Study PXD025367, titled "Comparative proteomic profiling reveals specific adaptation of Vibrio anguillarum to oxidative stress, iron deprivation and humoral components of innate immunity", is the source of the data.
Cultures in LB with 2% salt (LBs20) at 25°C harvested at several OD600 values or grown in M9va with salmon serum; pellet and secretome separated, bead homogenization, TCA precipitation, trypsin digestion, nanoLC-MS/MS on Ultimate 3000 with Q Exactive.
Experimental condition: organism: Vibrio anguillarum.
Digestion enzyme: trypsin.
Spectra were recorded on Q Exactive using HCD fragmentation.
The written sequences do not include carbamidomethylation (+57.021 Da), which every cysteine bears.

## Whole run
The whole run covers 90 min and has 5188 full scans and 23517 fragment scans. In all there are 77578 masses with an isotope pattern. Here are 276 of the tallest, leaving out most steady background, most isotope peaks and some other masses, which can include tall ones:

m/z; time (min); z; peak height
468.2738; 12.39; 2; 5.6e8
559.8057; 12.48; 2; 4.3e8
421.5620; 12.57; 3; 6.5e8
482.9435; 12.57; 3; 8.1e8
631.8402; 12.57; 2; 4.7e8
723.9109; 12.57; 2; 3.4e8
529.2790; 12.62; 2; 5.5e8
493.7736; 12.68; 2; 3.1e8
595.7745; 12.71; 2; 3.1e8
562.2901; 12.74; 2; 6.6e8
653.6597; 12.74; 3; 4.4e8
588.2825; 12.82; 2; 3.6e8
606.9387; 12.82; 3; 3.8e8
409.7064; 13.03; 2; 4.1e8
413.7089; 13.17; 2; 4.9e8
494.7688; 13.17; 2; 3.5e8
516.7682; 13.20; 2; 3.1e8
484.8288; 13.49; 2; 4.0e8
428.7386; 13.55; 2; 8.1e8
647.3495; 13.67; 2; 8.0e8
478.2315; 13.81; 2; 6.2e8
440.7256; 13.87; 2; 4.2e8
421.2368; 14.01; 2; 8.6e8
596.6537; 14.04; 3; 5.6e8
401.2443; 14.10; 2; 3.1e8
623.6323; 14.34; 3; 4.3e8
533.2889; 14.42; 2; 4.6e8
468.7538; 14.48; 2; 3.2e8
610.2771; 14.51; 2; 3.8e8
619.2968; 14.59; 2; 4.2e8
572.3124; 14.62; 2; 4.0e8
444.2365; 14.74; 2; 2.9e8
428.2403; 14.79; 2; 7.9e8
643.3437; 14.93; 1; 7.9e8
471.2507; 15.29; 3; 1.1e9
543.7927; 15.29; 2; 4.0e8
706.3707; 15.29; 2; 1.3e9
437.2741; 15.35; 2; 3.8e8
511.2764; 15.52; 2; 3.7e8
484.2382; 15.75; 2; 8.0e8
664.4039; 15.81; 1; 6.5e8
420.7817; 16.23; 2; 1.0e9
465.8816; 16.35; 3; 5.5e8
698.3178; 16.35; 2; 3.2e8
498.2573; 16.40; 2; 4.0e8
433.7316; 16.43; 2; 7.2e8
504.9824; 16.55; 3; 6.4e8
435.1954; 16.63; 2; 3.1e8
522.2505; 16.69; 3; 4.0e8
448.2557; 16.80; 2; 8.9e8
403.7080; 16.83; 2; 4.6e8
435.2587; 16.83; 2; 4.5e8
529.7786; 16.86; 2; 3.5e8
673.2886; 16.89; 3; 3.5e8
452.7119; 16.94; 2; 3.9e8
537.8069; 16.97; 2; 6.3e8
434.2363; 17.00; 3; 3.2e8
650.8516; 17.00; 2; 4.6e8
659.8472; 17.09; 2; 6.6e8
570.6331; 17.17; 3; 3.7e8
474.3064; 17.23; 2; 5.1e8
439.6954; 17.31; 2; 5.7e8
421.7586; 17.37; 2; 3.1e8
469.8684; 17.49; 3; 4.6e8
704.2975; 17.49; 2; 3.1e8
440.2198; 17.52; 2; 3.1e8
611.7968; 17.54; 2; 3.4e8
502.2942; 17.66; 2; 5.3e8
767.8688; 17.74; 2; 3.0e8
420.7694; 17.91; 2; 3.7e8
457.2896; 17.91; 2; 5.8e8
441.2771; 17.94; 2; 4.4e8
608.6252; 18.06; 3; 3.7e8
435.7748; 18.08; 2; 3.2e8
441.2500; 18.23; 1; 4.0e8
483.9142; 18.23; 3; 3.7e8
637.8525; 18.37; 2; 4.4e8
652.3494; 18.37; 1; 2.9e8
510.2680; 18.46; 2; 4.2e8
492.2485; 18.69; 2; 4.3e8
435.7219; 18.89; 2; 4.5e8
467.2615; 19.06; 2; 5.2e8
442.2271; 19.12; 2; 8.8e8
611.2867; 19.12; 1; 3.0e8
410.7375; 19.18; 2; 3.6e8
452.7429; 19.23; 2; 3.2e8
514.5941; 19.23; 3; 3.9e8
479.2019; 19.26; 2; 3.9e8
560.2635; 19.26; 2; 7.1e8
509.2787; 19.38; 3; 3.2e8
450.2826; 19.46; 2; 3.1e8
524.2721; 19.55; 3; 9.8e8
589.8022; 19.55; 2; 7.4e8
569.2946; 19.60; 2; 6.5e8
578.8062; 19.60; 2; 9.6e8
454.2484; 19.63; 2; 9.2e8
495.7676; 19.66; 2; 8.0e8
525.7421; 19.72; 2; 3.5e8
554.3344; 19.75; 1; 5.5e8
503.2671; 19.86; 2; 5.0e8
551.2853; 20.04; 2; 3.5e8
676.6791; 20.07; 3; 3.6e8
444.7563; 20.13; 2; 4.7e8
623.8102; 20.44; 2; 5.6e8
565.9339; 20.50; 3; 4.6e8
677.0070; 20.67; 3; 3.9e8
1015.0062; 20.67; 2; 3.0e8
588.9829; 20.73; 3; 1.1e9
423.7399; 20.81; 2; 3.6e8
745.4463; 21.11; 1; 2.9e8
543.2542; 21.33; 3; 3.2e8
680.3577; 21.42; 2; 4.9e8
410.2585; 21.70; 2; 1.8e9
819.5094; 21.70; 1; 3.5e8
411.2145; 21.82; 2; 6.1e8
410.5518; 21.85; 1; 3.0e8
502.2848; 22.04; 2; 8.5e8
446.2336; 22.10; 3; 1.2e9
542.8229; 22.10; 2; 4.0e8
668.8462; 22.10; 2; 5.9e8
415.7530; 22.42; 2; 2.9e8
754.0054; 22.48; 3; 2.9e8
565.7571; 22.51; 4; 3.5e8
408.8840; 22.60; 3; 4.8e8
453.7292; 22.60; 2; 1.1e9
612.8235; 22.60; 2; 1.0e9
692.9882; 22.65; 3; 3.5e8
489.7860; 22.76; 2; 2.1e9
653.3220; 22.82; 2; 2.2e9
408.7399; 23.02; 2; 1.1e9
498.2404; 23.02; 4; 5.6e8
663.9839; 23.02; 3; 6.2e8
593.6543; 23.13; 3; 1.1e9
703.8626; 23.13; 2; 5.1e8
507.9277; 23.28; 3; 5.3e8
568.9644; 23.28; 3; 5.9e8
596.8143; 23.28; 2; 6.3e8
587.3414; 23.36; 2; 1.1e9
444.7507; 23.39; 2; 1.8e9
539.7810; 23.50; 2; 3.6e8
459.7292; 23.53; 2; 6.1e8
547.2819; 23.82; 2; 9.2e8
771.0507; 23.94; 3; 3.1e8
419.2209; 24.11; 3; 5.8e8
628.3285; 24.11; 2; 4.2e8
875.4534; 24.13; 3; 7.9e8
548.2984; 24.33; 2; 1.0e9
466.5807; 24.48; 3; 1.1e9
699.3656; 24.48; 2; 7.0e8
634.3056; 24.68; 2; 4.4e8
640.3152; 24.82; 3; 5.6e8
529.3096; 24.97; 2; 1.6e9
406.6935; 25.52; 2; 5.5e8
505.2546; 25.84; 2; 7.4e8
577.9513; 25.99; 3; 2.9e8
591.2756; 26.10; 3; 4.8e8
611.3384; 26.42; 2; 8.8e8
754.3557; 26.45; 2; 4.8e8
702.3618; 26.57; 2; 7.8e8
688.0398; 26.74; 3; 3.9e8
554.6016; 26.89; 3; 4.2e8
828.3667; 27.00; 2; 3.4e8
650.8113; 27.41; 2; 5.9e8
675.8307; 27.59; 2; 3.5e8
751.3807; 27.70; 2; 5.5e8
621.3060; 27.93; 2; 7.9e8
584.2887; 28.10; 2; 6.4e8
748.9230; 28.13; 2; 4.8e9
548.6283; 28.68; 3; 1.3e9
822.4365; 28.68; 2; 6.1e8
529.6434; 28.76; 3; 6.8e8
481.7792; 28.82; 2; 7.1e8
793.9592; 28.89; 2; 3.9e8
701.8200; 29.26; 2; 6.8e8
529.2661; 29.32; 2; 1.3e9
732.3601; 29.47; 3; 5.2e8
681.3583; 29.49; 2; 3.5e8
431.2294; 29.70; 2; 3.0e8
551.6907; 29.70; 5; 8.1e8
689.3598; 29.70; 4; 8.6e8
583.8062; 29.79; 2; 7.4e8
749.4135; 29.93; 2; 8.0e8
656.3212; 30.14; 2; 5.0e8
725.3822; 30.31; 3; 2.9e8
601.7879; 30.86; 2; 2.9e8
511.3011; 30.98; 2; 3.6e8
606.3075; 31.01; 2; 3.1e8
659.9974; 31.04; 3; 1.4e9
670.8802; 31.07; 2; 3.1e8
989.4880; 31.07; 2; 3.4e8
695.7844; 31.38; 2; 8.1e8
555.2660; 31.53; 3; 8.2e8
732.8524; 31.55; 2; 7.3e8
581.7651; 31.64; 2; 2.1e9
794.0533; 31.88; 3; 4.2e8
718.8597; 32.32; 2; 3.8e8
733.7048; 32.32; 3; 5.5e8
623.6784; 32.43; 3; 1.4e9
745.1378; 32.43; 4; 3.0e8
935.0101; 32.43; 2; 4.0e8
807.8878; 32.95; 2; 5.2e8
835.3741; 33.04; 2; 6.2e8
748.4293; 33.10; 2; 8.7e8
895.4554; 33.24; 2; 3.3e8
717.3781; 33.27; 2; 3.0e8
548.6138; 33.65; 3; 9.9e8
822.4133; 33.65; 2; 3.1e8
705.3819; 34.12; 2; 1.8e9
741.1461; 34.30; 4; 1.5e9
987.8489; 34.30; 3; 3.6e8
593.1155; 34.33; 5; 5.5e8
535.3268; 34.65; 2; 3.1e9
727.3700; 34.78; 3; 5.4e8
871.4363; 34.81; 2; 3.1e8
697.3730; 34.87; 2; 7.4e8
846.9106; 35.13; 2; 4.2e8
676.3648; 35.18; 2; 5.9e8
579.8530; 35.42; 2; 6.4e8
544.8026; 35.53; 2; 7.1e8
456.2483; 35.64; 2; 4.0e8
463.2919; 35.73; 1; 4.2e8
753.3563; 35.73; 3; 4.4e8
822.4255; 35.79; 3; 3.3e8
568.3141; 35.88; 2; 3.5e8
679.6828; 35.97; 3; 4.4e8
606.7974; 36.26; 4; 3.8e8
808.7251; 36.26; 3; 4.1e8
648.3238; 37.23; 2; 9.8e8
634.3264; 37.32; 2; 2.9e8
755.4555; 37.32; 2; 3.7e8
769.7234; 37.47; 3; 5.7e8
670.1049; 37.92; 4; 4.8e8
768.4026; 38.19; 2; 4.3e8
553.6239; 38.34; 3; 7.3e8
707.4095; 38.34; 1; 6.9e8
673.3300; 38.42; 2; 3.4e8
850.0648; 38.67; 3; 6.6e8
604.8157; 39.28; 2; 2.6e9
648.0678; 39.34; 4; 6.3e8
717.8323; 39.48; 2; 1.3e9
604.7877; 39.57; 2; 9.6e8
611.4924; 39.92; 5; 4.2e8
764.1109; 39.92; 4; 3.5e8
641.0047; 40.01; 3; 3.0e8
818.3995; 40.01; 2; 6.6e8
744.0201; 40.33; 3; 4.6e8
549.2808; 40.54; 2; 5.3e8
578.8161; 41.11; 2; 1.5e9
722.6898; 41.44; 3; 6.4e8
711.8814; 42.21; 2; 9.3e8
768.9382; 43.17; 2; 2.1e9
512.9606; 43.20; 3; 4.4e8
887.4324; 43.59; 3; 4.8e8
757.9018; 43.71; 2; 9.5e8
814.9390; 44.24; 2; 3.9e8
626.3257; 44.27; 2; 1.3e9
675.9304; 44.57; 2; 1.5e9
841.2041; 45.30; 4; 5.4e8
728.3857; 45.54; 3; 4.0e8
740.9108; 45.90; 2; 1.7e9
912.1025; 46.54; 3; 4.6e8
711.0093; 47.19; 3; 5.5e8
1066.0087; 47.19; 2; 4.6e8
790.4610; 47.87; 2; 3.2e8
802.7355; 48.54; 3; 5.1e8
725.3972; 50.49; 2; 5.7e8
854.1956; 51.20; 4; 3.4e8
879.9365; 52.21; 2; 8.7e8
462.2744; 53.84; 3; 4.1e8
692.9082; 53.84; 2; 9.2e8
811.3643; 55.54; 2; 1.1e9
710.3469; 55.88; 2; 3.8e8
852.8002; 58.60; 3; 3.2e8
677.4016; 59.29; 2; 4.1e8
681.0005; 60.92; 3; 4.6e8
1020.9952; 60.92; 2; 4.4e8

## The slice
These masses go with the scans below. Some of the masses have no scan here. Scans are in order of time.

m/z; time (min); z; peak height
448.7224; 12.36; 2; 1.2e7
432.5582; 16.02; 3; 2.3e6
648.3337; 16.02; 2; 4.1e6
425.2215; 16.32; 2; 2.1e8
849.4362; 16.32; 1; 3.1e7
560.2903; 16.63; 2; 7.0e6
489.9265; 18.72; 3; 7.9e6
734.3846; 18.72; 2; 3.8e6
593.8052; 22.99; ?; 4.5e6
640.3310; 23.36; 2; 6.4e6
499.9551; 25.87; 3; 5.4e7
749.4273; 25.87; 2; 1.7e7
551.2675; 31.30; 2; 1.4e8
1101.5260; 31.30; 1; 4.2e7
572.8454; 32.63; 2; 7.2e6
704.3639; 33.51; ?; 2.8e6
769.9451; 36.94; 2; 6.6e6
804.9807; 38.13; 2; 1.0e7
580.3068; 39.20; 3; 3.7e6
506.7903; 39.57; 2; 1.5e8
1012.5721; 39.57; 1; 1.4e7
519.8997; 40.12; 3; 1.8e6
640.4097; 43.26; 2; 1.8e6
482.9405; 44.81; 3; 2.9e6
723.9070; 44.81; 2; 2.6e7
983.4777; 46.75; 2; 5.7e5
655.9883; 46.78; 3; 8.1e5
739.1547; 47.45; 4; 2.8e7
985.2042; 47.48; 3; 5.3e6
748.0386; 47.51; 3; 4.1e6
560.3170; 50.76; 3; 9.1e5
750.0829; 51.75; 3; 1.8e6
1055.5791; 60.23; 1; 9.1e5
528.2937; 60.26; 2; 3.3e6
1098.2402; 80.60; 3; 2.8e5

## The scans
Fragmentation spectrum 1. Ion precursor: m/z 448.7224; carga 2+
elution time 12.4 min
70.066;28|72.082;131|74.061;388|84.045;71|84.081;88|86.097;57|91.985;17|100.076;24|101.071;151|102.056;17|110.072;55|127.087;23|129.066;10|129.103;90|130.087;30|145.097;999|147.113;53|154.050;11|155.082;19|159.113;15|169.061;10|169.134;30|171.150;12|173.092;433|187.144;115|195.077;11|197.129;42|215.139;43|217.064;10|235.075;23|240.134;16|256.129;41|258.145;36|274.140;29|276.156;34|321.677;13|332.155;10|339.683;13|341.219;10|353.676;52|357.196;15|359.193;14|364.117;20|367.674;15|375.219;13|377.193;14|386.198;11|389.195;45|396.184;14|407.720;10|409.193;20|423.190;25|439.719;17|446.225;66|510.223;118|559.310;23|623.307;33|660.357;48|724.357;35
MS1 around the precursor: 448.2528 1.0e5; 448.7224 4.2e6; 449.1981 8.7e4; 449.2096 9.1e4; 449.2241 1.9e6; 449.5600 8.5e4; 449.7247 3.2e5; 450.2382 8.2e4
Candidates:
1. TATLSM(+15.99)EK (0.99)
Matched peaks:
mz,ion
74.061,a1
84.045,imm E-H2O
84.081,imm K-NH3
86.097,imm L/I
102.056,imm E
129.103,y1-H2O
130.087,y1-NH3
145.097,a2
147.113,y1
155.082,b2-H2O
173.092,b2
187.144,internal TL-CO
197.129,internal TL-H2O
215.139,internal TL
217.064,internal SM(+15.99)-H2O
235.075,internal SM(+15.99)
256.129,b3-H2O
258.145,y2-H2O
274.140,b3
276.156,y2
353.676,y6-H2O++
359.193,y3-CH4SO
364.117,internal SM(+15.99)E
389.195,y7-H2O++
423.190,y3
439.719,precursor-H2O++
446.225,y4-CH4SO
510.223,y4
559.310,y5-CH4SO
623.307,y5
660.357,y6-CH4SO
724.357,y6

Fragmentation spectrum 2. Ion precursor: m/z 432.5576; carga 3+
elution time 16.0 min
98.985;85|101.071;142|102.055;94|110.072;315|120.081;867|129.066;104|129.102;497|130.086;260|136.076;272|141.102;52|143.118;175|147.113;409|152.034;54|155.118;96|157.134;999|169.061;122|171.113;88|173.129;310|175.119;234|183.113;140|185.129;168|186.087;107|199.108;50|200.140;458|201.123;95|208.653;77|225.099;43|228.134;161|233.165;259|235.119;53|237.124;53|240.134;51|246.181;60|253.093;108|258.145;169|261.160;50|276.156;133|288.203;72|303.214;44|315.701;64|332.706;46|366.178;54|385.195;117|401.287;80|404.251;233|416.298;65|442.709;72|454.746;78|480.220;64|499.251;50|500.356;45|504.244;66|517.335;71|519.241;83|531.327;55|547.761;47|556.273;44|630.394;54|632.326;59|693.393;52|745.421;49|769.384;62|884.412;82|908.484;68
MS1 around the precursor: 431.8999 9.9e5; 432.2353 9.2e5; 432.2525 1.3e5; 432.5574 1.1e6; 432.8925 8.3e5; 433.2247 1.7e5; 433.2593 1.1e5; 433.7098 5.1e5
Candidates:
1. ALNIDHLNEEK (0.99)
Matched peaks:
mz,ion
102.055,imm E
110.072,imm H
129.102,y1-H2O
130.086,y1-NH3
147.113,y1
157.134,a2
185.129,b2
258.145,y2-H2O
276.156,y2
366.178,internal IDH
385.195,y6++
442.709,y7++
480.220,internal NIDH
499.251,y8++
519.241,y4
547.761,y9-NH3++
556.273,y9++
632.326,y5
769.384,y6
884.412,y7

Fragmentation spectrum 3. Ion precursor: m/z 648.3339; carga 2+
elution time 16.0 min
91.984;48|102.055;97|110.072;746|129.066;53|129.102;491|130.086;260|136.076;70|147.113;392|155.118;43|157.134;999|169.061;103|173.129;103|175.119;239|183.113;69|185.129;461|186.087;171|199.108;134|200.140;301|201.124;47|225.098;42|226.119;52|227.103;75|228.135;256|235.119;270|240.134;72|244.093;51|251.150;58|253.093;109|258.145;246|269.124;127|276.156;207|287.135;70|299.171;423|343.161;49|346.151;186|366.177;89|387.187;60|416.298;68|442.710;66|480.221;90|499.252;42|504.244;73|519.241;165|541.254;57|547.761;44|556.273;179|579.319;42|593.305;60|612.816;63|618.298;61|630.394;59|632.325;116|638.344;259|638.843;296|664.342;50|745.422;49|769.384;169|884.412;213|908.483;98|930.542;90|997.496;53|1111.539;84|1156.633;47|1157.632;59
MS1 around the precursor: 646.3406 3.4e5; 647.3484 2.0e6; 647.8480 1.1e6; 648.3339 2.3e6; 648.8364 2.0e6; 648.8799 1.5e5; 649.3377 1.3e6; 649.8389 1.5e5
Same neutral mass as scan 2, at another charge and at about the same time. The peaks in common include that scan's y2, y4, y5, y6, y7, y7++, y8++ and y9++.
Candidates:
1. ALNIDHLNEEK (0.99)
Matched peaks:
mz,ion
102.055,imm E
110.072,imm H
129.102,y1-H2O
130.086,y1-NH3
147.113,y1
157.134,a2
185.129,b2
200.140,internal LN-CO
225.098,internal DH-CO
228.135,internal LN
244.093,internal NE
251.150,internal HL
253.093,internal DH
258.145,y2-H2O
276.156,y2
299.171,b3
343.161,internal NID
366.177,internal IDH
387.187,y3-H2O
442.710,y7++
480.221,internal NIDH
499.252,y8++
519.241,y4
547.761,y9-NH3++
556.273,y9++
612.816,y10++
632.325,y5
664.342,b6
769.384,y6
884.412,y7
997.496,y8
1111.539,y9

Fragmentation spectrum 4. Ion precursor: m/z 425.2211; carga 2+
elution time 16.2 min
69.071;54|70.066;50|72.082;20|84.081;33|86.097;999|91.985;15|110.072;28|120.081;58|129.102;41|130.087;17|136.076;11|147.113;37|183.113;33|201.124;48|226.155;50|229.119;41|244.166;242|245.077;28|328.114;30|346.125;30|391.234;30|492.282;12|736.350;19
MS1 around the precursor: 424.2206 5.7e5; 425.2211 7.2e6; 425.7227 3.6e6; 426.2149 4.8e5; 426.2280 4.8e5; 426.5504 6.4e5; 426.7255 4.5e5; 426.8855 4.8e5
Candidates:
1. IDETFPK (0.99)
Matched peaks:
mz,ion
70.066,imm P
84.081,imm K-NH3
86.097,imm L/I
120.081,imm F
129.102,y1-H2O
130.087,y1-NH3
147.113,y1
201.124,a2
226.155,y2-H2O
229.119,b2
244.166,y2
245.077,internal DE
328.114,internal DET-H2O
346.125,internal DET
391.234,y3
492.282,y4
736.350,y6

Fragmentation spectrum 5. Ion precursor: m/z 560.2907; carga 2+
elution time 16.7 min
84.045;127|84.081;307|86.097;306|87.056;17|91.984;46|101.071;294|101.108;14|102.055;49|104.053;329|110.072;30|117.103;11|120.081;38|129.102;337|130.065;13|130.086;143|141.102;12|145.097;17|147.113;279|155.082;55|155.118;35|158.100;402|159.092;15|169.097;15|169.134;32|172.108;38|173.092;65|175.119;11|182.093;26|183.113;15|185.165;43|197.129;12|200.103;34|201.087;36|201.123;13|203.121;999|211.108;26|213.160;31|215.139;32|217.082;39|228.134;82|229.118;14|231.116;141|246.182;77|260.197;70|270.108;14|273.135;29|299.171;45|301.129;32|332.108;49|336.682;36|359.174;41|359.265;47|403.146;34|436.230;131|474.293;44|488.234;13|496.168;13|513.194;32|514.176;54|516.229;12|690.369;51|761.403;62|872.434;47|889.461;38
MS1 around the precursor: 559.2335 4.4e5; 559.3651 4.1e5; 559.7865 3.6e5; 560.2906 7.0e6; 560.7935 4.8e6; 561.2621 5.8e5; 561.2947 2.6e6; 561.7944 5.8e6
Candidates:
1. MVQASEDLVK (0.99)
Matched peaks:
mz,ion
84.045,imm E-H2O
84.081,imm K-NH3
86.097,imm L/I
101.071,imm Q
101.108,imm K
102.055,imm E
104.053,imm M
129.102,y1-H2O
130.086,y1-NH3
147.113,y1
172.108,internal QA-CO
185.165,internal LV-CO
200.103,internal QA
201.123,internal DL-CO
203.121,a2
213.160,internal LV
217.082,internal SE
228.134,internal VQ
229.118,internal DL
231.116,b2
246.182,y2
299.171,internal VQA
332.108,internal SED
336.682,y6-H2O++
359.174,b3
359.265,y3
403.146,internal ASED
436.230,y8-H2O++
474.293,y4
690.369,y6
761.403,y7
872.434,y8-NH3
889.461,y8

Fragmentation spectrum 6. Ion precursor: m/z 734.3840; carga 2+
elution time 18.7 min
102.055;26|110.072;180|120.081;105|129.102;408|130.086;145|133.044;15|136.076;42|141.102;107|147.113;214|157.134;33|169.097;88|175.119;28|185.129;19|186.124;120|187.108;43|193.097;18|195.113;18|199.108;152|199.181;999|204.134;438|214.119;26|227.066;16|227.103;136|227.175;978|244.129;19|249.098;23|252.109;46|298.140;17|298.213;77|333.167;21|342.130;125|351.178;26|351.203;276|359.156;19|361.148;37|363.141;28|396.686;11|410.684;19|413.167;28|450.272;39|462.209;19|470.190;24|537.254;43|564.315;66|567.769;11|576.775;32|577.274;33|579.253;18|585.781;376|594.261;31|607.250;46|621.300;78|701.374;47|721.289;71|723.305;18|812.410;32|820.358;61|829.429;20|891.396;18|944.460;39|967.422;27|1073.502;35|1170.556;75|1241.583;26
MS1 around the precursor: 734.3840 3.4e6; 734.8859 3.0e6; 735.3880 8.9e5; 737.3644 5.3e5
Candidates:
1. LLAPEDQHNVFGK (0.99)
Matched peaks:
mz,ion
102.055,imm E
110.072,imm H
120.081,imm F
129.102,y1-H2O
130.086,y1-NH3
141.102,internal AP-CO
147.113,y1
157.134,internal LA-CO
169.097,internal AP
185.129,internal LA
186.124,y2-H2O
187.108,y2-NH3
199.108,internal PE-CO
199.181,a2
204.134,y2
214.119,internal NV
227.103,internal PE
227.175,b2
252.109,internal HN
298.140,internal APE
298.213,b3
342.130,internal PED
351.178,internal HNV
351.203,y3
413.167,internal APED
450.272,y4
470.190,internal PEDQ
537.254,y9++
564.315,y5
576.775,y10-H2O++
577.274,y10-H2O++ M+1
585.781,y10++
607.250,internal PEDQH
621.300,y11++
701.374,y6
721.289,internal PEDQHN
812.410,y7-NH3
829.429,y7
944.460,y8
1073.502,y9
1170.556,y10
1241.583,y11

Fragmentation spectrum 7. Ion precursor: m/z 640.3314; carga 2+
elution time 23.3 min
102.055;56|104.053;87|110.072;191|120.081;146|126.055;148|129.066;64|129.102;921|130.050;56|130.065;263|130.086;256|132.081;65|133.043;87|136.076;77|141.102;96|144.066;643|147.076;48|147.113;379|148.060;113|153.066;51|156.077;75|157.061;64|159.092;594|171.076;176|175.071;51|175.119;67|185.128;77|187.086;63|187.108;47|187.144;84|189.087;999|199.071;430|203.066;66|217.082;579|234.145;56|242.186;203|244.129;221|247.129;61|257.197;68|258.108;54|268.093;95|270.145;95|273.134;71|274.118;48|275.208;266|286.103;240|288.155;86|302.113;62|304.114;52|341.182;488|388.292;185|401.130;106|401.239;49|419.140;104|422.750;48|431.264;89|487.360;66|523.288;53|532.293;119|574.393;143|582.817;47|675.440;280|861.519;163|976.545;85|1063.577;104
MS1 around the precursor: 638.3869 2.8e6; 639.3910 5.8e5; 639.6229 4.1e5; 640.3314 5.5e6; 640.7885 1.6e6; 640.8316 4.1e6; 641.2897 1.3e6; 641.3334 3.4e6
Candidates:
1. DTSDWTSVLKK (0.99)
Matched peaks:
mz,ion
129.102,y1-H2O
130.086,y1-NH3
147.113,y1
159.092,imm W
175.071,internal SD-CO
187.108,internal SV
189.087,a2
199.071,b2-H2O
203.066,internal SD
217.082,b2
242.186,internal LK
257.197,y2-H2O
270.145,internal TSV-H2O
274.118,internal DW-CO
275.208,y2
286.103,b3-H2O
288.155,internal TSV
302.113,internal DW
304.114,b3
388.292,y3
401.130,b4-H2O
401.239,internal TSVL
419.140,b4
422.750,y7-NH3++
431.264,y7++
487.360,y4
523.288,y9-H2O++
532.293,y9++
574.393,y5
582.817,y10++
675.440,y6
861.519,y7
976.545,y8
1063.577,y9

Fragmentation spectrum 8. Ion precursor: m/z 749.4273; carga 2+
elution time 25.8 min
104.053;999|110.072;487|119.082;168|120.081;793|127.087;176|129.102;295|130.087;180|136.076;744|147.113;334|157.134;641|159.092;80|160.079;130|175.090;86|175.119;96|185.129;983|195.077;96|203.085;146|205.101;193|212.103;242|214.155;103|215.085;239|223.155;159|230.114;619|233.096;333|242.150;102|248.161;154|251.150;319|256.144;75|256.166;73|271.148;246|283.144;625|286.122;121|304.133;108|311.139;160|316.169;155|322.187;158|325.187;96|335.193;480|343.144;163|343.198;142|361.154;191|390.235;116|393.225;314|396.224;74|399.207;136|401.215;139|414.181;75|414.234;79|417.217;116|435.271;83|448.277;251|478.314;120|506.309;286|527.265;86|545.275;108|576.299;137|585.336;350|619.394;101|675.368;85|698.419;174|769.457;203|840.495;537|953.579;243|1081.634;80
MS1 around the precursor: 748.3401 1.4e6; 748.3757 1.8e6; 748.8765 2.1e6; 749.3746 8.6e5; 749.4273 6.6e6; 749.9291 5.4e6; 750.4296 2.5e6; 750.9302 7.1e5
Candidates:
1. LAMTQIAAIHISTK (0.99)
Matched peaks:
mz,ion
104.053,imm M
110.072,imm H
129.102,y1-H2O
130.087,y1-NH3
147.113,y1
157.134,a2
175.090,internal AM-CO
185.129,b2
203.085,internal AM
205.101,internal MT-CO
212.103,internal TQ-H2O
214.155,internal QI-CO
215.085,internal MT-H2O
223.155,internal IH-CO
230.114,internal TQ
233.096,internal MT
242.150,internal QI
248.161,y2
251.150,internal IH
256.166,internal IAA
286.122,internal AMT-H2O
304.133,internal AMT
316.169,b3
322.187,internal AIH
325.187,internal TQI-H2O
335.193,y3
343.144,internal MTQ-H2O
343.198,internal TQI
361.154,internal MTQ
393.225,internal AAIH
399.207,b4-H2O
414.234,internal TQIA
417.217,b4
435.271,internal AIHI
448.277,y4
527.265,b5-H2O
545.275,b5
585.336,y5
698.419,y6
769.457,y7
840.495,y8
953.579,y9
1081.634,y10

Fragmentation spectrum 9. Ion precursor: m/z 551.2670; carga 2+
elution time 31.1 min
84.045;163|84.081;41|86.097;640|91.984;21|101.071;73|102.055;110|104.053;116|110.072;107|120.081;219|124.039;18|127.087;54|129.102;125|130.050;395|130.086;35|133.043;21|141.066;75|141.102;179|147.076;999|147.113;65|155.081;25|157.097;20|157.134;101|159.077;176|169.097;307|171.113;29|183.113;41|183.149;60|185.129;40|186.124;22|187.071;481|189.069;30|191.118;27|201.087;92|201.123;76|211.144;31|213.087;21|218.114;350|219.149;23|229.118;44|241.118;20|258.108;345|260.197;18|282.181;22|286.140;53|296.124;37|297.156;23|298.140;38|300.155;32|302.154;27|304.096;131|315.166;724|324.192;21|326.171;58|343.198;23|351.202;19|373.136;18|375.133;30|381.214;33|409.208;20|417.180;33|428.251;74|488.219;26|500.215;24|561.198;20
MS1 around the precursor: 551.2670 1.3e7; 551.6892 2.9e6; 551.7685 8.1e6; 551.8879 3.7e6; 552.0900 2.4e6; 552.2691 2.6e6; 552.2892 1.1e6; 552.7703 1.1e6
Candidates:
1. GEAIDGMIPAQ (0.99)
Matched peaks:
mz,ion
84.045,imm E-H2O
86.097,imm L/I
101.071,imm Q
102.055,imm E
104.053,imm M
130.050,y1-NH3
141.102,internal PA-CO
147.076,y1
157.134,internal AI-CO
159.077,a2
169.097,internal PA
183.149,internal IP-CO
185.129,internal AI
187.071,b2
189.069,internal GM
201.087,y2-NH3
201.123,internal ID-CO
211.144,internal IP
218.114,y2
229.118,internal ID
258.108,b3
282.181,internal IPA
286.140,internal IDG
297.156,y3-H2O
298.140,y3-NH3
300.155,internal AID
302.154,internal GMI
304.096,internal DGM
315.166,y3
417.180,internal IDGM
428.251,y4

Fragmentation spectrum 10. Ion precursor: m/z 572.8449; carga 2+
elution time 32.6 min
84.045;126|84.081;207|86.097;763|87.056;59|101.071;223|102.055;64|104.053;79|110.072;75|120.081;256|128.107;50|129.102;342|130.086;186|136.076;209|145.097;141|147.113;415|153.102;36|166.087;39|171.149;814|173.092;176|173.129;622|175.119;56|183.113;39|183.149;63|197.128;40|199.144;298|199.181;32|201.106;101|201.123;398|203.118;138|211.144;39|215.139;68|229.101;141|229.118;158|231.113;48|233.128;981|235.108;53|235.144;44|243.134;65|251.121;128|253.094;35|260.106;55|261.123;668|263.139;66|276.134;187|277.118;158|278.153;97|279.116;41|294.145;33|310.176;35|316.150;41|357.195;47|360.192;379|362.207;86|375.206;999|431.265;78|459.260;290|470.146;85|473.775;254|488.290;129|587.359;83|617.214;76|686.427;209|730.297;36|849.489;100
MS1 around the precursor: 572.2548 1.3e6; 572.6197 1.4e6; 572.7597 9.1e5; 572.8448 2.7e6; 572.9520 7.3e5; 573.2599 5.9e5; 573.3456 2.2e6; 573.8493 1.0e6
Candidates:
1. VVPYVVIPMK (0.99)
Matched peaks:
mz,ion
84.081,imm K-NH3
86.097,imm L/I
104.053,imm M
129.102,y1-H2O
130.086,y1-NH3
136.076,imm Y
147.113,y1
171.149,a2
183.149,internal IP-CO
197.128,internal VP
199.144,b2
201.106,internal PM-CO
211.144,internal IP
229.101,internal PM
235.144,internal YV-CO
261.123,y2-NH3
263.139,internal YV
278.153,y2
357.195,y3-H2O
360.192,internal VPY
362.207,internal YVV
375.206,y3
431.265,a4
459.260,b4
473.775,y8++
488.290,y4
587.359,y5
686.427,y6
849.489,y7

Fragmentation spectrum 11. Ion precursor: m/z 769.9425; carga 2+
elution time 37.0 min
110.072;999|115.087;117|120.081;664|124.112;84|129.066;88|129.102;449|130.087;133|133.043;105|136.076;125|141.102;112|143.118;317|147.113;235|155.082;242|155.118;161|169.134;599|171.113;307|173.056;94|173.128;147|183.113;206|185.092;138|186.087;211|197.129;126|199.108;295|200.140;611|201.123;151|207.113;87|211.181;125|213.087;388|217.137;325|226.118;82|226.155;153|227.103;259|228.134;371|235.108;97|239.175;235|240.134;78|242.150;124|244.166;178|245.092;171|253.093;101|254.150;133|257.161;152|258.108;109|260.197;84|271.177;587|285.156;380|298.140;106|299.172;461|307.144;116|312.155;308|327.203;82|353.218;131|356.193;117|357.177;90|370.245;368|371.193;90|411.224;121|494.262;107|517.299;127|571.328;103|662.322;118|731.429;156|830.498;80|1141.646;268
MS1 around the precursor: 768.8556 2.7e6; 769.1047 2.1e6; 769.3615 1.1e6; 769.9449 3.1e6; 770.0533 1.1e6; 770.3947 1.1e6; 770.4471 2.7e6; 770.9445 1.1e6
Candidates:
1. VAGGLPDVVTIQELK (0.99)
Matched peaks:
mz,ion
129.102,y1-H2O
130.087,y1-NH3
143.118,a2
147.113,y1
171.113,b2
186.087,internal AGG
200.140,a3
228.134,b3
257.161,a4
260.197,y2
285.156,b4
299.172,internal AGGL
312.155,internal PDV
371.193,internal IQE
411.224,internal PDVV
517.299,y4
571.328,y10++
731.429,y6
830.498,y7
1141.646,y10

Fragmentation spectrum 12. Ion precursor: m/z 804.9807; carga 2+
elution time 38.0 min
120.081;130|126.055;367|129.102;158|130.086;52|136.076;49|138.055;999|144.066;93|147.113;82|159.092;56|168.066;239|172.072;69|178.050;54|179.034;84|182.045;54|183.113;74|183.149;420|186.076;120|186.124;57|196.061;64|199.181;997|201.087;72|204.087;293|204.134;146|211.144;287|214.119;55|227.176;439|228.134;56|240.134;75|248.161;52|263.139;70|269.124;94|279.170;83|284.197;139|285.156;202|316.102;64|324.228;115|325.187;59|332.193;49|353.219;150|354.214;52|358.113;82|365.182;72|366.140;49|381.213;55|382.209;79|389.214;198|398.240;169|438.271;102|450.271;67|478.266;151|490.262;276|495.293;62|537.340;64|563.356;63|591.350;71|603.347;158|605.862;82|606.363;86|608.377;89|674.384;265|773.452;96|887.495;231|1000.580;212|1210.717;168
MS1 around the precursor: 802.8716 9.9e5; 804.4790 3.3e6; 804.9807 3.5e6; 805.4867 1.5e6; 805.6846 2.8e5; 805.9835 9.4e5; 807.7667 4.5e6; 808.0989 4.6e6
Candidates:
1. LIGNPIINVALTGQGK selected as M+1 (0.90)
Matched peaks:
mz,ion
129.102,y1-H2O
130.086,y1-NH3
147.113,y1
172.072,internal GN
183.149,internal PI-CO
186.124,y2-H2O
199.181,a2
204.134,y2
211.144,internal PI
214.119,internal NV
227.176,b2
228.134,internal IN
269.124,internal GNP
284.197,b3
285.156,internal IGN
324.228,internal PII
325.187,internal NPI
332.193,y3
381.213,b4-NH3
382.209,internal IGNP
389.214,y4
398.240,b4
438.271,internal NPII
478.266,b5-NH3
490.262,y5
495.293,b5
537.340,internal PIINV
591.350,b6-NH3
603.347,y6
605.862,y12++
606.363,y12++ M+1
608.377,b6
674.384,y7
773.452,y8
887.495,y9
1000.580,y10
1210.717,y12

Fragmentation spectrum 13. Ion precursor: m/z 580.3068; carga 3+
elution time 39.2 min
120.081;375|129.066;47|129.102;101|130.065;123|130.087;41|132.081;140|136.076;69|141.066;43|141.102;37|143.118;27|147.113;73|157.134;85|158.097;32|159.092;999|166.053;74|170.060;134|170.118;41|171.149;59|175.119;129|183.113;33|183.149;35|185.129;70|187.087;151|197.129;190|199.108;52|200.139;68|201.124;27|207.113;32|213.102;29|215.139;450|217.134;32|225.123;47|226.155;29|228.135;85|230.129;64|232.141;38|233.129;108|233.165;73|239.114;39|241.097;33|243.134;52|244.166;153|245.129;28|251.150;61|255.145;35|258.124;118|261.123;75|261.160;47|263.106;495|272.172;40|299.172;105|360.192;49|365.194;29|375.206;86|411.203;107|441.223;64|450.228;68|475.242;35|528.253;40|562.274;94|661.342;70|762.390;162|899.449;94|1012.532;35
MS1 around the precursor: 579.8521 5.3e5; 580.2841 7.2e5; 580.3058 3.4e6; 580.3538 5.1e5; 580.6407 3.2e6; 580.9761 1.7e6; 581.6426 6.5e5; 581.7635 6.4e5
Candidates:
1. ELWAINLHTVSGWGR (0.99)
Matched peaks:
mz,ion
159.092,imm W
175.119,y1
215.139,a2
225.123,b2-H2O
232.141,y2
243.134,b2
299.172,internal AIN
365.194,internal NLH
411.203,b3-H2O
441.223,y8-H2O++
450.228,y8++
475.242,y4
562.274,y5
661.342,y6
762.390,y7
899.449,y8
1012.532,y9

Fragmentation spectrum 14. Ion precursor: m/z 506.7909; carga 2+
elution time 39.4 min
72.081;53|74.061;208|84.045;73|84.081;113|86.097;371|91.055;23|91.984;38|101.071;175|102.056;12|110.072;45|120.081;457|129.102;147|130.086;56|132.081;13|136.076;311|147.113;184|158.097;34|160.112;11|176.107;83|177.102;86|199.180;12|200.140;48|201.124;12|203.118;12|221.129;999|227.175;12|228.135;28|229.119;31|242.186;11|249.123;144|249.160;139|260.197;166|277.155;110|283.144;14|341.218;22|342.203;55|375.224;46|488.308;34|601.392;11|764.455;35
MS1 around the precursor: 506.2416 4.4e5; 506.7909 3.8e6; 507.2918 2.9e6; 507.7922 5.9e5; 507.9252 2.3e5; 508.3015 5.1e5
Candidates:
1. TFYLLDLK (0.99)
Matched peaks:
mz,ion
74.061,a1
84.081,imm K-NH3
86.097,imm L/I
120.081,imm F
129.102,y1-H2O
130.086,y1-NH3
136.076,imm Y
147.113,y1
199.180,internal LL-CO
201.124,internal LD-CO
221.129,a2
227.175,internal LL
229.119,internal LD
242.186,y2-H2O
249.123,b2
249.160,internal YL-CO
260.197,y2
277.155,internal YL
342.203,internal LLD
375.224,y3
488.308,y4
601.392,y5
764.455,y6

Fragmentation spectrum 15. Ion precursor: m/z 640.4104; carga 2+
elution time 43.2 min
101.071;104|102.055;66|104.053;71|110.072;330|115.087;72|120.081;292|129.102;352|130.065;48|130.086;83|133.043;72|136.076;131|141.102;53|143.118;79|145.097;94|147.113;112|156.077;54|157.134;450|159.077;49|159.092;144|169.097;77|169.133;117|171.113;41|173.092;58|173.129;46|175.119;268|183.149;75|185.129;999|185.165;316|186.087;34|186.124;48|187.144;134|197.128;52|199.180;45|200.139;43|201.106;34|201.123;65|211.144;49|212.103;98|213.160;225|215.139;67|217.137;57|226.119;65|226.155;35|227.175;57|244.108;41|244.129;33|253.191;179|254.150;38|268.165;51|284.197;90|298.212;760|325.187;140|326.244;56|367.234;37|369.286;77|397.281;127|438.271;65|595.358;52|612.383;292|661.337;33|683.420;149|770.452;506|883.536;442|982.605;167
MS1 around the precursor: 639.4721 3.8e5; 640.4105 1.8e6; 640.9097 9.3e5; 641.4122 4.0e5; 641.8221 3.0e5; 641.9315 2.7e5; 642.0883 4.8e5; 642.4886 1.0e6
Candidates:
1. ALLVLSAPNLLR (0.99)
Matched peaks:
mz,ion
141.102,internal AP-CO
157.134,a2
159.077,internal SA
169.097,internal AP
173.129,internal LS-CO
175.119,y1
185.129,b2
185.165,internal LV-CO
199.180,internal LL-CO
201.123,internal LS
212.103,internal PN
213.160,internal LV
227.175,internal LL
298.212,b3
325.187,internal PNL
326.244,internal LLV
369.286,a4
397.281,b4
438.271,internal PNLL
595.358,y5-NH3
612.383,y5
683.420,y6
770.452,y7
883.536,y8
982.605,y9

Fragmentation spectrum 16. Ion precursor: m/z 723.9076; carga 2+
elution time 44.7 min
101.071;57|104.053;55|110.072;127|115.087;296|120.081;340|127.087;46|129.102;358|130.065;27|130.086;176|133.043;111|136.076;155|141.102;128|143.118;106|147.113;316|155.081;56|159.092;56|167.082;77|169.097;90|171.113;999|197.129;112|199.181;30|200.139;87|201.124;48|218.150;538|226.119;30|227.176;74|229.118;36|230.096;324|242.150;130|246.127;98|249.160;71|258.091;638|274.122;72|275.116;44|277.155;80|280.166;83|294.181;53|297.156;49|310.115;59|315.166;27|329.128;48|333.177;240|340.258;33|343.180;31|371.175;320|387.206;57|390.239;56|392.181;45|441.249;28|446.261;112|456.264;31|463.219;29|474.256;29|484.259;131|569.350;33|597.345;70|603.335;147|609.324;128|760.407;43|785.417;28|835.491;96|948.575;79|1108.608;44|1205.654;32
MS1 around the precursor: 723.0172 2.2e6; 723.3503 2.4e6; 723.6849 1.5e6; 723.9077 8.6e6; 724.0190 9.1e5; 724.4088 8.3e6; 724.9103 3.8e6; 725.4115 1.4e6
Candidates:
1. IGAPCLLLYIDAK (0.99)
Matched peaks:
mz,ion
129.102,y1-H2O
130.086,y1-NH3
133.043,imm C(cam)
136.076,imm Y
141.102,internal AP-CO
143.118,a2
147.113,y1
169.097,internal AP
171.113,b2
199.181,internal LL-CO
200.139,y2-H2O
201.124,y2-NH3
218.150,y2
226.119,internal GAP
227.176,internal LL
229.118,internal ID
230.096,internal PC-CO
242.150,b3
246.127,internal CL-CO
249.160,internal LY-CO
258.091,internal PC
274.122,internal CL
277.155,internal LY
315.166,y3-H2O
329.128,internal APC
333.177,y3
340.258,internal LLL
371.175,internal PCL
387.206,internal CLL
390.239,internal LLY
392.181,internal YID
446.261,y4
463.219,internal YIDA
484.259,internal PCLL
597.345,internal PCLLL
603.335,y10++
609.324,y5
760.407,internal PCLLLY
835.491,y7
948.575,y8
1108.608,y9
1205.654,y10

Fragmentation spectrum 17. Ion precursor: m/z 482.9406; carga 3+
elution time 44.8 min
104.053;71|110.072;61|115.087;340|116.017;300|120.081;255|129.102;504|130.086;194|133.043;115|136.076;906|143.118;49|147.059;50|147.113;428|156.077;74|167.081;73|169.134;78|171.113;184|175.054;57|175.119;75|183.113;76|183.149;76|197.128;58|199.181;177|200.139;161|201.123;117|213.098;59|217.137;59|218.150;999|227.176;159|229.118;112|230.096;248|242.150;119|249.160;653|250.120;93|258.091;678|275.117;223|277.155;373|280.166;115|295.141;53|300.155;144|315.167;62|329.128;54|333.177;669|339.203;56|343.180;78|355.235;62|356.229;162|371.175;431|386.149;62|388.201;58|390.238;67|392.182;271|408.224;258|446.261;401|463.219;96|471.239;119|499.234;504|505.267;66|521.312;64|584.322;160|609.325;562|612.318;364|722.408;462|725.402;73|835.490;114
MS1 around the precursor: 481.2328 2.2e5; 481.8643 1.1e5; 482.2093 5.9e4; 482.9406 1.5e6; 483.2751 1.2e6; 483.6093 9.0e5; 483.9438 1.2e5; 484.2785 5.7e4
The same neutral mass as scan 16, in a different charge state and at about the same time. Recurring here: scan 16's b2, b3, y1, y2, y3, y4, y5 and y7.
Candidates:
1. IGAPCLLLYIDAK (0.99)
Matched peaks:
mz,ion
129.102,y1-H2O
130.086,y1-NH3
133.043,imm C(cam)
136.076,imm Y
143.118,a2
147.113,y1
171.113,b2
199.181,internal LL-CO
200.139,y2-H2O
201.123,y2-NH3
218.150,y2
227.176,internal LL
229.118,internal ID
230.096,internal PC-CO
242.150,b3
249.160,internal LY-CO
258.091,internal PC
277.155,internal LY
300.155,internal IDA
315.167,y3-H2O
329.128,internal APC
333.177,y3
339.203,b4
371.175,internal PCL
386.149,internal GAPC
390.238,internal LLY
392.182,internal YID
446.261,y4
463.219,internal YIDA
471.239,a5
499.234,b5
505.267,internal LYID
584.322,a6
609.325,y5
612.318,b6
722.408,y6
725.402,b7
835.490,y7

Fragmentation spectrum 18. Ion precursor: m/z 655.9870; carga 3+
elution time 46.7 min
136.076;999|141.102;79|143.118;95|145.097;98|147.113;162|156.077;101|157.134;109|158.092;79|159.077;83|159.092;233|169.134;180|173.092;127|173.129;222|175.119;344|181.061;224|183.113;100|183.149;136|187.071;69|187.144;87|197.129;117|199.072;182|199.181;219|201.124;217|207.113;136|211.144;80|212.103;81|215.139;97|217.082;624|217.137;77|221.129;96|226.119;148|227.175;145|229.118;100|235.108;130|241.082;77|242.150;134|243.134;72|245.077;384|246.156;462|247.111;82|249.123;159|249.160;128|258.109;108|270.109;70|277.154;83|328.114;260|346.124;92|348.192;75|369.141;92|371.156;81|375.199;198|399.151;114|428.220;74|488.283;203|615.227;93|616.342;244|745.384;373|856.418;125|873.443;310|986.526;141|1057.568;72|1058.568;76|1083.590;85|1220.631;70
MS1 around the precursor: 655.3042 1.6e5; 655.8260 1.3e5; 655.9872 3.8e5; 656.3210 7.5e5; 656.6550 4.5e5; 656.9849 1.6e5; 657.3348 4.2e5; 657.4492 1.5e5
Candidates:
1. DETASEIYALQEQLEAR (0.99)
Matched peaks:
mz,ion
136.076,imm Y
145.097,internal TA-CO
158.092,y1-NH3
159.077,internal AS
173.092,internal TA
175.119,y1
207.113,internal YA-CO
215.139,internal EI-CO
217.082,a2
235.108,internal YA
242.150,internal LQ
243.134,internal EI
245.077,b2
246.156,y2
249.160,internal IY-CO
258.109,internal QE
277.154,internal IY
328.114,b3-H2O
346.124,b3
348.192,internal IYA
375.199,y3
399.151,b4-H2O
428.220,y7-H2O++
488.283,y4
615.227,b6-H2O
616.342,y5
745.384,y6
856.418,y7-NH3
873.443,y7
986.526,y8
1057.568,y9
1058.568,y9 M+1
1220.631,y10

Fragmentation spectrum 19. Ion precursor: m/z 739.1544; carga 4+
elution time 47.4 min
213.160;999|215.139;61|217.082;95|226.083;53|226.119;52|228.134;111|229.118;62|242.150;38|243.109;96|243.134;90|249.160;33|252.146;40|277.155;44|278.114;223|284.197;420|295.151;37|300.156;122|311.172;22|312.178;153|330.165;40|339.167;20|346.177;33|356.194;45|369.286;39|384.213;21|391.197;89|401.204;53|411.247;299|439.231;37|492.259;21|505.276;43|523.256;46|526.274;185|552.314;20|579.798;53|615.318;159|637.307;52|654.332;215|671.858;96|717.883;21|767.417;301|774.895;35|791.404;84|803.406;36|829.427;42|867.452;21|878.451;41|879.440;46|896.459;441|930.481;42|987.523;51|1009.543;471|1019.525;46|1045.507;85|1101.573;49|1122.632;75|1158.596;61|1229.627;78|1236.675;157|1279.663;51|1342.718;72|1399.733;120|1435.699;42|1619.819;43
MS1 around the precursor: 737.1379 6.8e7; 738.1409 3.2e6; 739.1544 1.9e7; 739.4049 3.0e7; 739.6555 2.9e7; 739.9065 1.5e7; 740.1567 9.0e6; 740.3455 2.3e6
Candidates:
1. VIALDTSFRPVNQLYNIIELQDVHR (0.99)
Matched peaks:
mz,ion
213.160,b2
215.139,internal IE-CO
217.082,internal DT
228.134,internal NI
229.118,internal LD
242.150,internal QL
243.109,internal NQ
243.134,internal IE
249.160,internal LY-CO
277.155,internal LY
278.114,internal YN
284.197,b3
295.151,y2-NH3
300.156,internal ALD
311.172,internal PVN
312.178,y2
330.165,internal LDT
356.194,internal NQL
384.213,y6++
391.197,internal LYN
401.204,internal ALDT
411.247,y3
439.231,internal PVNQ
492.259,internal TSFR
505.276,y8++
526.274,y4
552.314,internal PVNQL
637.307,y5-NH3
654.332,y5
767.417,y6
878.451,y7-H2O
879.440,y7-NH3
896.459,y7
1009.543,y8
1122.632,y9
1236.675,y10
1399.733,y11

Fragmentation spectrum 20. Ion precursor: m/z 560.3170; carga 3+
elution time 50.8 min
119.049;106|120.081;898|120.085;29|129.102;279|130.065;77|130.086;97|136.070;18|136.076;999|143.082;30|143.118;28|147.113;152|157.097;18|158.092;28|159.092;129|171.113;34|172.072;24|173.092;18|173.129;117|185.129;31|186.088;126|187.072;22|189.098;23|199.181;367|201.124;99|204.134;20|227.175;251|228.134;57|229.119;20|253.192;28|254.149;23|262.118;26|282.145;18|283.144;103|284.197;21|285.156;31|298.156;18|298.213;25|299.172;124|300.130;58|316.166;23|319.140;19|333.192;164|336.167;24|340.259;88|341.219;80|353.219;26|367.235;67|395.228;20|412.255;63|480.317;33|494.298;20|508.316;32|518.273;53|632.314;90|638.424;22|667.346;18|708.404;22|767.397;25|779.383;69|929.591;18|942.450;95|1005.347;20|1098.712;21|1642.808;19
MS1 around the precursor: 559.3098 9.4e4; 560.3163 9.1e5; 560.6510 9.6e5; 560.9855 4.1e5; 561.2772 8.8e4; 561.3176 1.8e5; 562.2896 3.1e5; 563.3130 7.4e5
Candidates:
1. LLLLNAVYFNGQWK (0.99)
Matched peaks:
mz,ion
120.081,imm F
129.102,y1-H2O
130.086,y1-NH3
136.076,imm Y
143.118,internal AV-CO
147.113,y1
158.092,internal NA-CO
159.092,imm W
171.113,internal AV
172.072,internal NG
186.088,internal NA
199.181,a2
227.175,b2
228.134,internal LN
262.118,internal FN
285.156,internal NAV
299.172,internal LNA
300.130,internal NGQ
316.166,y2-NH3
319.140,internal FNG
333.192,y2
340.259,b3
341.219,internal LLN
412.255,internal LLNA
518.273,y4
632.314,y5
638.424,b6
779.383,y6
942.450,y7

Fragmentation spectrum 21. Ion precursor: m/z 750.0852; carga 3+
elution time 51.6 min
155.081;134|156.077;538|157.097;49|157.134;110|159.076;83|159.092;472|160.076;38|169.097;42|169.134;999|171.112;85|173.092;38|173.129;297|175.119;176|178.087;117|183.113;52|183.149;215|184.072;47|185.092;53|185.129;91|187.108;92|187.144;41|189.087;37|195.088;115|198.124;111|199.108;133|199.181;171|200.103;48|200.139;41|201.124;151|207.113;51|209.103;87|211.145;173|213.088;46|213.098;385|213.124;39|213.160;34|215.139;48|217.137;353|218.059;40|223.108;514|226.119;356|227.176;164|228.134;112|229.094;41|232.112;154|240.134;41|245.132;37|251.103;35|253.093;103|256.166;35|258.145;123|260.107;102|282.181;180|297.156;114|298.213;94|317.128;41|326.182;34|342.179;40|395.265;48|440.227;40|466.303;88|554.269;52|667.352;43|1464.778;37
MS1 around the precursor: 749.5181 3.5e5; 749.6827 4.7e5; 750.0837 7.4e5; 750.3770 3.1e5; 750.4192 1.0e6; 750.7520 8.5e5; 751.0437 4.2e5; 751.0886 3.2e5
Candidates:
1. KLPLALAVCGVSLCVLNNLGH (0.50)
2. another sequence or form (0.50)
Matched peaks:
mz,ion
156.077,y1
195.088,y2-H2O
213.098,y2
326.182,y3
395.265,b8-NH3++
440.227,y4
554.269,y5
667.352,y6

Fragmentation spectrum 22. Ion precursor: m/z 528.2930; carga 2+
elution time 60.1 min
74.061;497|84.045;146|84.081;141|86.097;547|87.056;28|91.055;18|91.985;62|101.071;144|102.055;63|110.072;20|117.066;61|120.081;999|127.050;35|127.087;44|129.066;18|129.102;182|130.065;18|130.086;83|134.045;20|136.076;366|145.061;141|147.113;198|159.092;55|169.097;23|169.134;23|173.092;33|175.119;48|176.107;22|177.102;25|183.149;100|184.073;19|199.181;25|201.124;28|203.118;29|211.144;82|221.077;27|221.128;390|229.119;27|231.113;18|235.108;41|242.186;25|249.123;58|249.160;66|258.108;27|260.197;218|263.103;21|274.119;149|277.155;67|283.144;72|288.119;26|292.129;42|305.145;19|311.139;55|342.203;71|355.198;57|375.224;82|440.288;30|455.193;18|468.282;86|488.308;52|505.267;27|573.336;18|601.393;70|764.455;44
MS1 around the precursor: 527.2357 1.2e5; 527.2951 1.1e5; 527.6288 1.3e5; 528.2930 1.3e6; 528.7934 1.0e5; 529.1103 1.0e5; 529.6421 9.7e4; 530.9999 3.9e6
Against scan 14, the neutral mass is about 43.00 Da heavier. The peaks in common include scan 14's y1, y2, y3, y4, y5 and y6. Moved by the same mass: that scan's b2 to 292.129.
Candidates:
1. (+43.01)-TFYLLDLK (0.90)
Matched peaks:
mz,ion
74.061,imm T
84.081,imm K-NH3
86.097,imm L/I
117.066,a1
120.081,imm F
129.102,y1-H2O
130.086,y1-NH3
136.076,imm Y
145.061,b1
147.113,y1
201.124,internal LD-CO
229.119,internal LD
242.186,y2-H2O
249.160,internal YL-CO
260.197,y2
274.119,b2-H2O
277.155,internal YL
283.144,internal FY-CO
292.129,b2
311.139,internal FY
342.203,internal LLD
375.224,y3
455.193,b3
488.308,y4
505.267,internal YLLD
601.393,y5
764.455,y6

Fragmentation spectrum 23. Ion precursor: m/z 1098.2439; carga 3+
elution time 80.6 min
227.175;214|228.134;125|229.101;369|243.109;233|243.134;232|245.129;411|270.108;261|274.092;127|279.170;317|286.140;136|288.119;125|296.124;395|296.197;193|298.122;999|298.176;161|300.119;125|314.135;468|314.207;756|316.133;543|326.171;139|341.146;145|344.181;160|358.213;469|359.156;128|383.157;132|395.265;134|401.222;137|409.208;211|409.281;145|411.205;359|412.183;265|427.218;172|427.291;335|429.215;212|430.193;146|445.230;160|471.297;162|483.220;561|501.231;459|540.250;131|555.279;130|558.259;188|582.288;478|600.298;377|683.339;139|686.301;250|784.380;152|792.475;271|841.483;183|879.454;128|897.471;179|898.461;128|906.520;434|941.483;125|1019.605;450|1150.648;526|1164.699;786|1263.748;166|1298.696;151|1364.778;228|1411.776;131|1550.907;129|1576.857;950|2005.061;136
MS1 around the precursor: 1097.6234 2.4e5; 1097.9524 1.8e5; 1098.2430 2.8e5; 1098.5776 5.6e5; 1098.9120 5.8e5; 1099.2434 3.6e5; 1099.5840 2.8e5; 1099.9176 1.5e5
Candidates:
1. GTEAAAVTTIEIMPMSLPDTIMLNRPFLLF (0.90)
Matched peaks:
mz,ion
270.108,b3-H2O
279.170,y2
288.119,b3
296.124,internal PDT-H2O
298.122,internal PMS-H2O
298.176,internal SLP
314.135,internal PDT
316.133,internal PMS
326.171,internal LPD
341.146,b4-H2O
344.181,internal TIE
358.213,internal PFL
359.156,b4
412.183,b5-H2O
427.218,internal LPDT
429.215,internal PMSL
430.193,b5
445.230,internal TTIE
471.297,internal PFLL
483.220,b6-H2O
501.231,b6
558.259,internal PDTIM
582.288,b7-H2O
600.298,b7
683.339,b8-H2O
784.380,b9-H2O
792.475,y6
897.471,b10-H2O
906.520,y7
1019.605,y8
1150.648,y9
1364.778,y11
1576.857,y13
2005.061,y17

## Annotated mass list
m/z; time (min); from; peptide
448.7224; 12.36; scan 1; TATLSM(+15.99)EK
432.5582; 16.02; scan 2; ALNIDHLNEEK
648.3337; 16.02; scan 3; ALNIDHLNEEK
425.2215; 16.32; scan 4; IDETFPK
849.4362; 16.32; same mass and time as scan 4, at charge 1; IDETFPK
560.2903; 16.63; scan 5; MVQASEDLVK
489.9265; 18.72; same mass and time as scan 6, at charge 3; LLAPEDQHNVFGK
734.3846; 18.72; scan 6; LLAPEDQHNVFGK
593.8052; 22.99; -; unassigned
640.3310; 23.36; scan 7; DTSDWTSVLKK
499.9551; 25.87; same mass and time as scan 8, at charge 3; LAMTQIAAIHISTK
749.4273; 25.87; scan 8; LAMTQIAAIHISTK
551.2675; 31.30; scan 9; GEAIDGMIPAQ
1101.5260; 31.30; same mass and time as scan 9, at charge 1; GEAIDGMIPAQ
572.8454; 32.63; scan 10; VVPYVVIPMK
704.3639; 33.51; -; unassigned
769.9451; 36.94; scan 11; VAGGLPDVVTIQELK
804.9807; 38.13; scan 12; LIGNPIINVALTGQGK selected as M+1
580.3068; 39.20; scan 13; ELWAINLHTVSGWGR
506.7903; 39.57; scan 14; TFYLLDLK
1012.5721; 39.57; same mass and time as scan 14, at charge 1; TFYLLDLK
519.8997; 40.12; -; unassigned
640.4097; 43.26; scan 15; ALLVLSAPNLLR
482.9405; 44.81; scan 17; IGAPCLLLYIDAK
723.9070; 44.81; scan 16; IGAPCLLLYIDAK
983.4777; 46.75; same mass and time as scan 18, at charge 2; DETASEIYALQEQLEAR
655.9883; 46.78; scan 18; DETASEIYALQEQLEAR
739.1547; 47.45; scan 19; VIALDTSFRPVNQLYNIIELQDVHR
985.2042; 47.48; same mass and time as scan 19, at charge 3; VIALDTSFRPVNQLYNIIELQDVHR
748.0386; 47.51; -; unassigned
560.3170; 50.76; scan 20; LLLLNAVYFNGQWK
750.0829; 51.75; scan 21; KLPLALAVCGVSLCVLNNLGH (uncertain)
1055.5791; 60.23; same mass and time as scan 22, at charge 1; (+43.01)-TFYLLDLK
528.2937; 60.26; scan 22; (+43.01)-TFYLLDLK
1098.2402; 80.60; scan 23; GTEAAAVTTIEIMPMSLPDTIMLNRPFLLF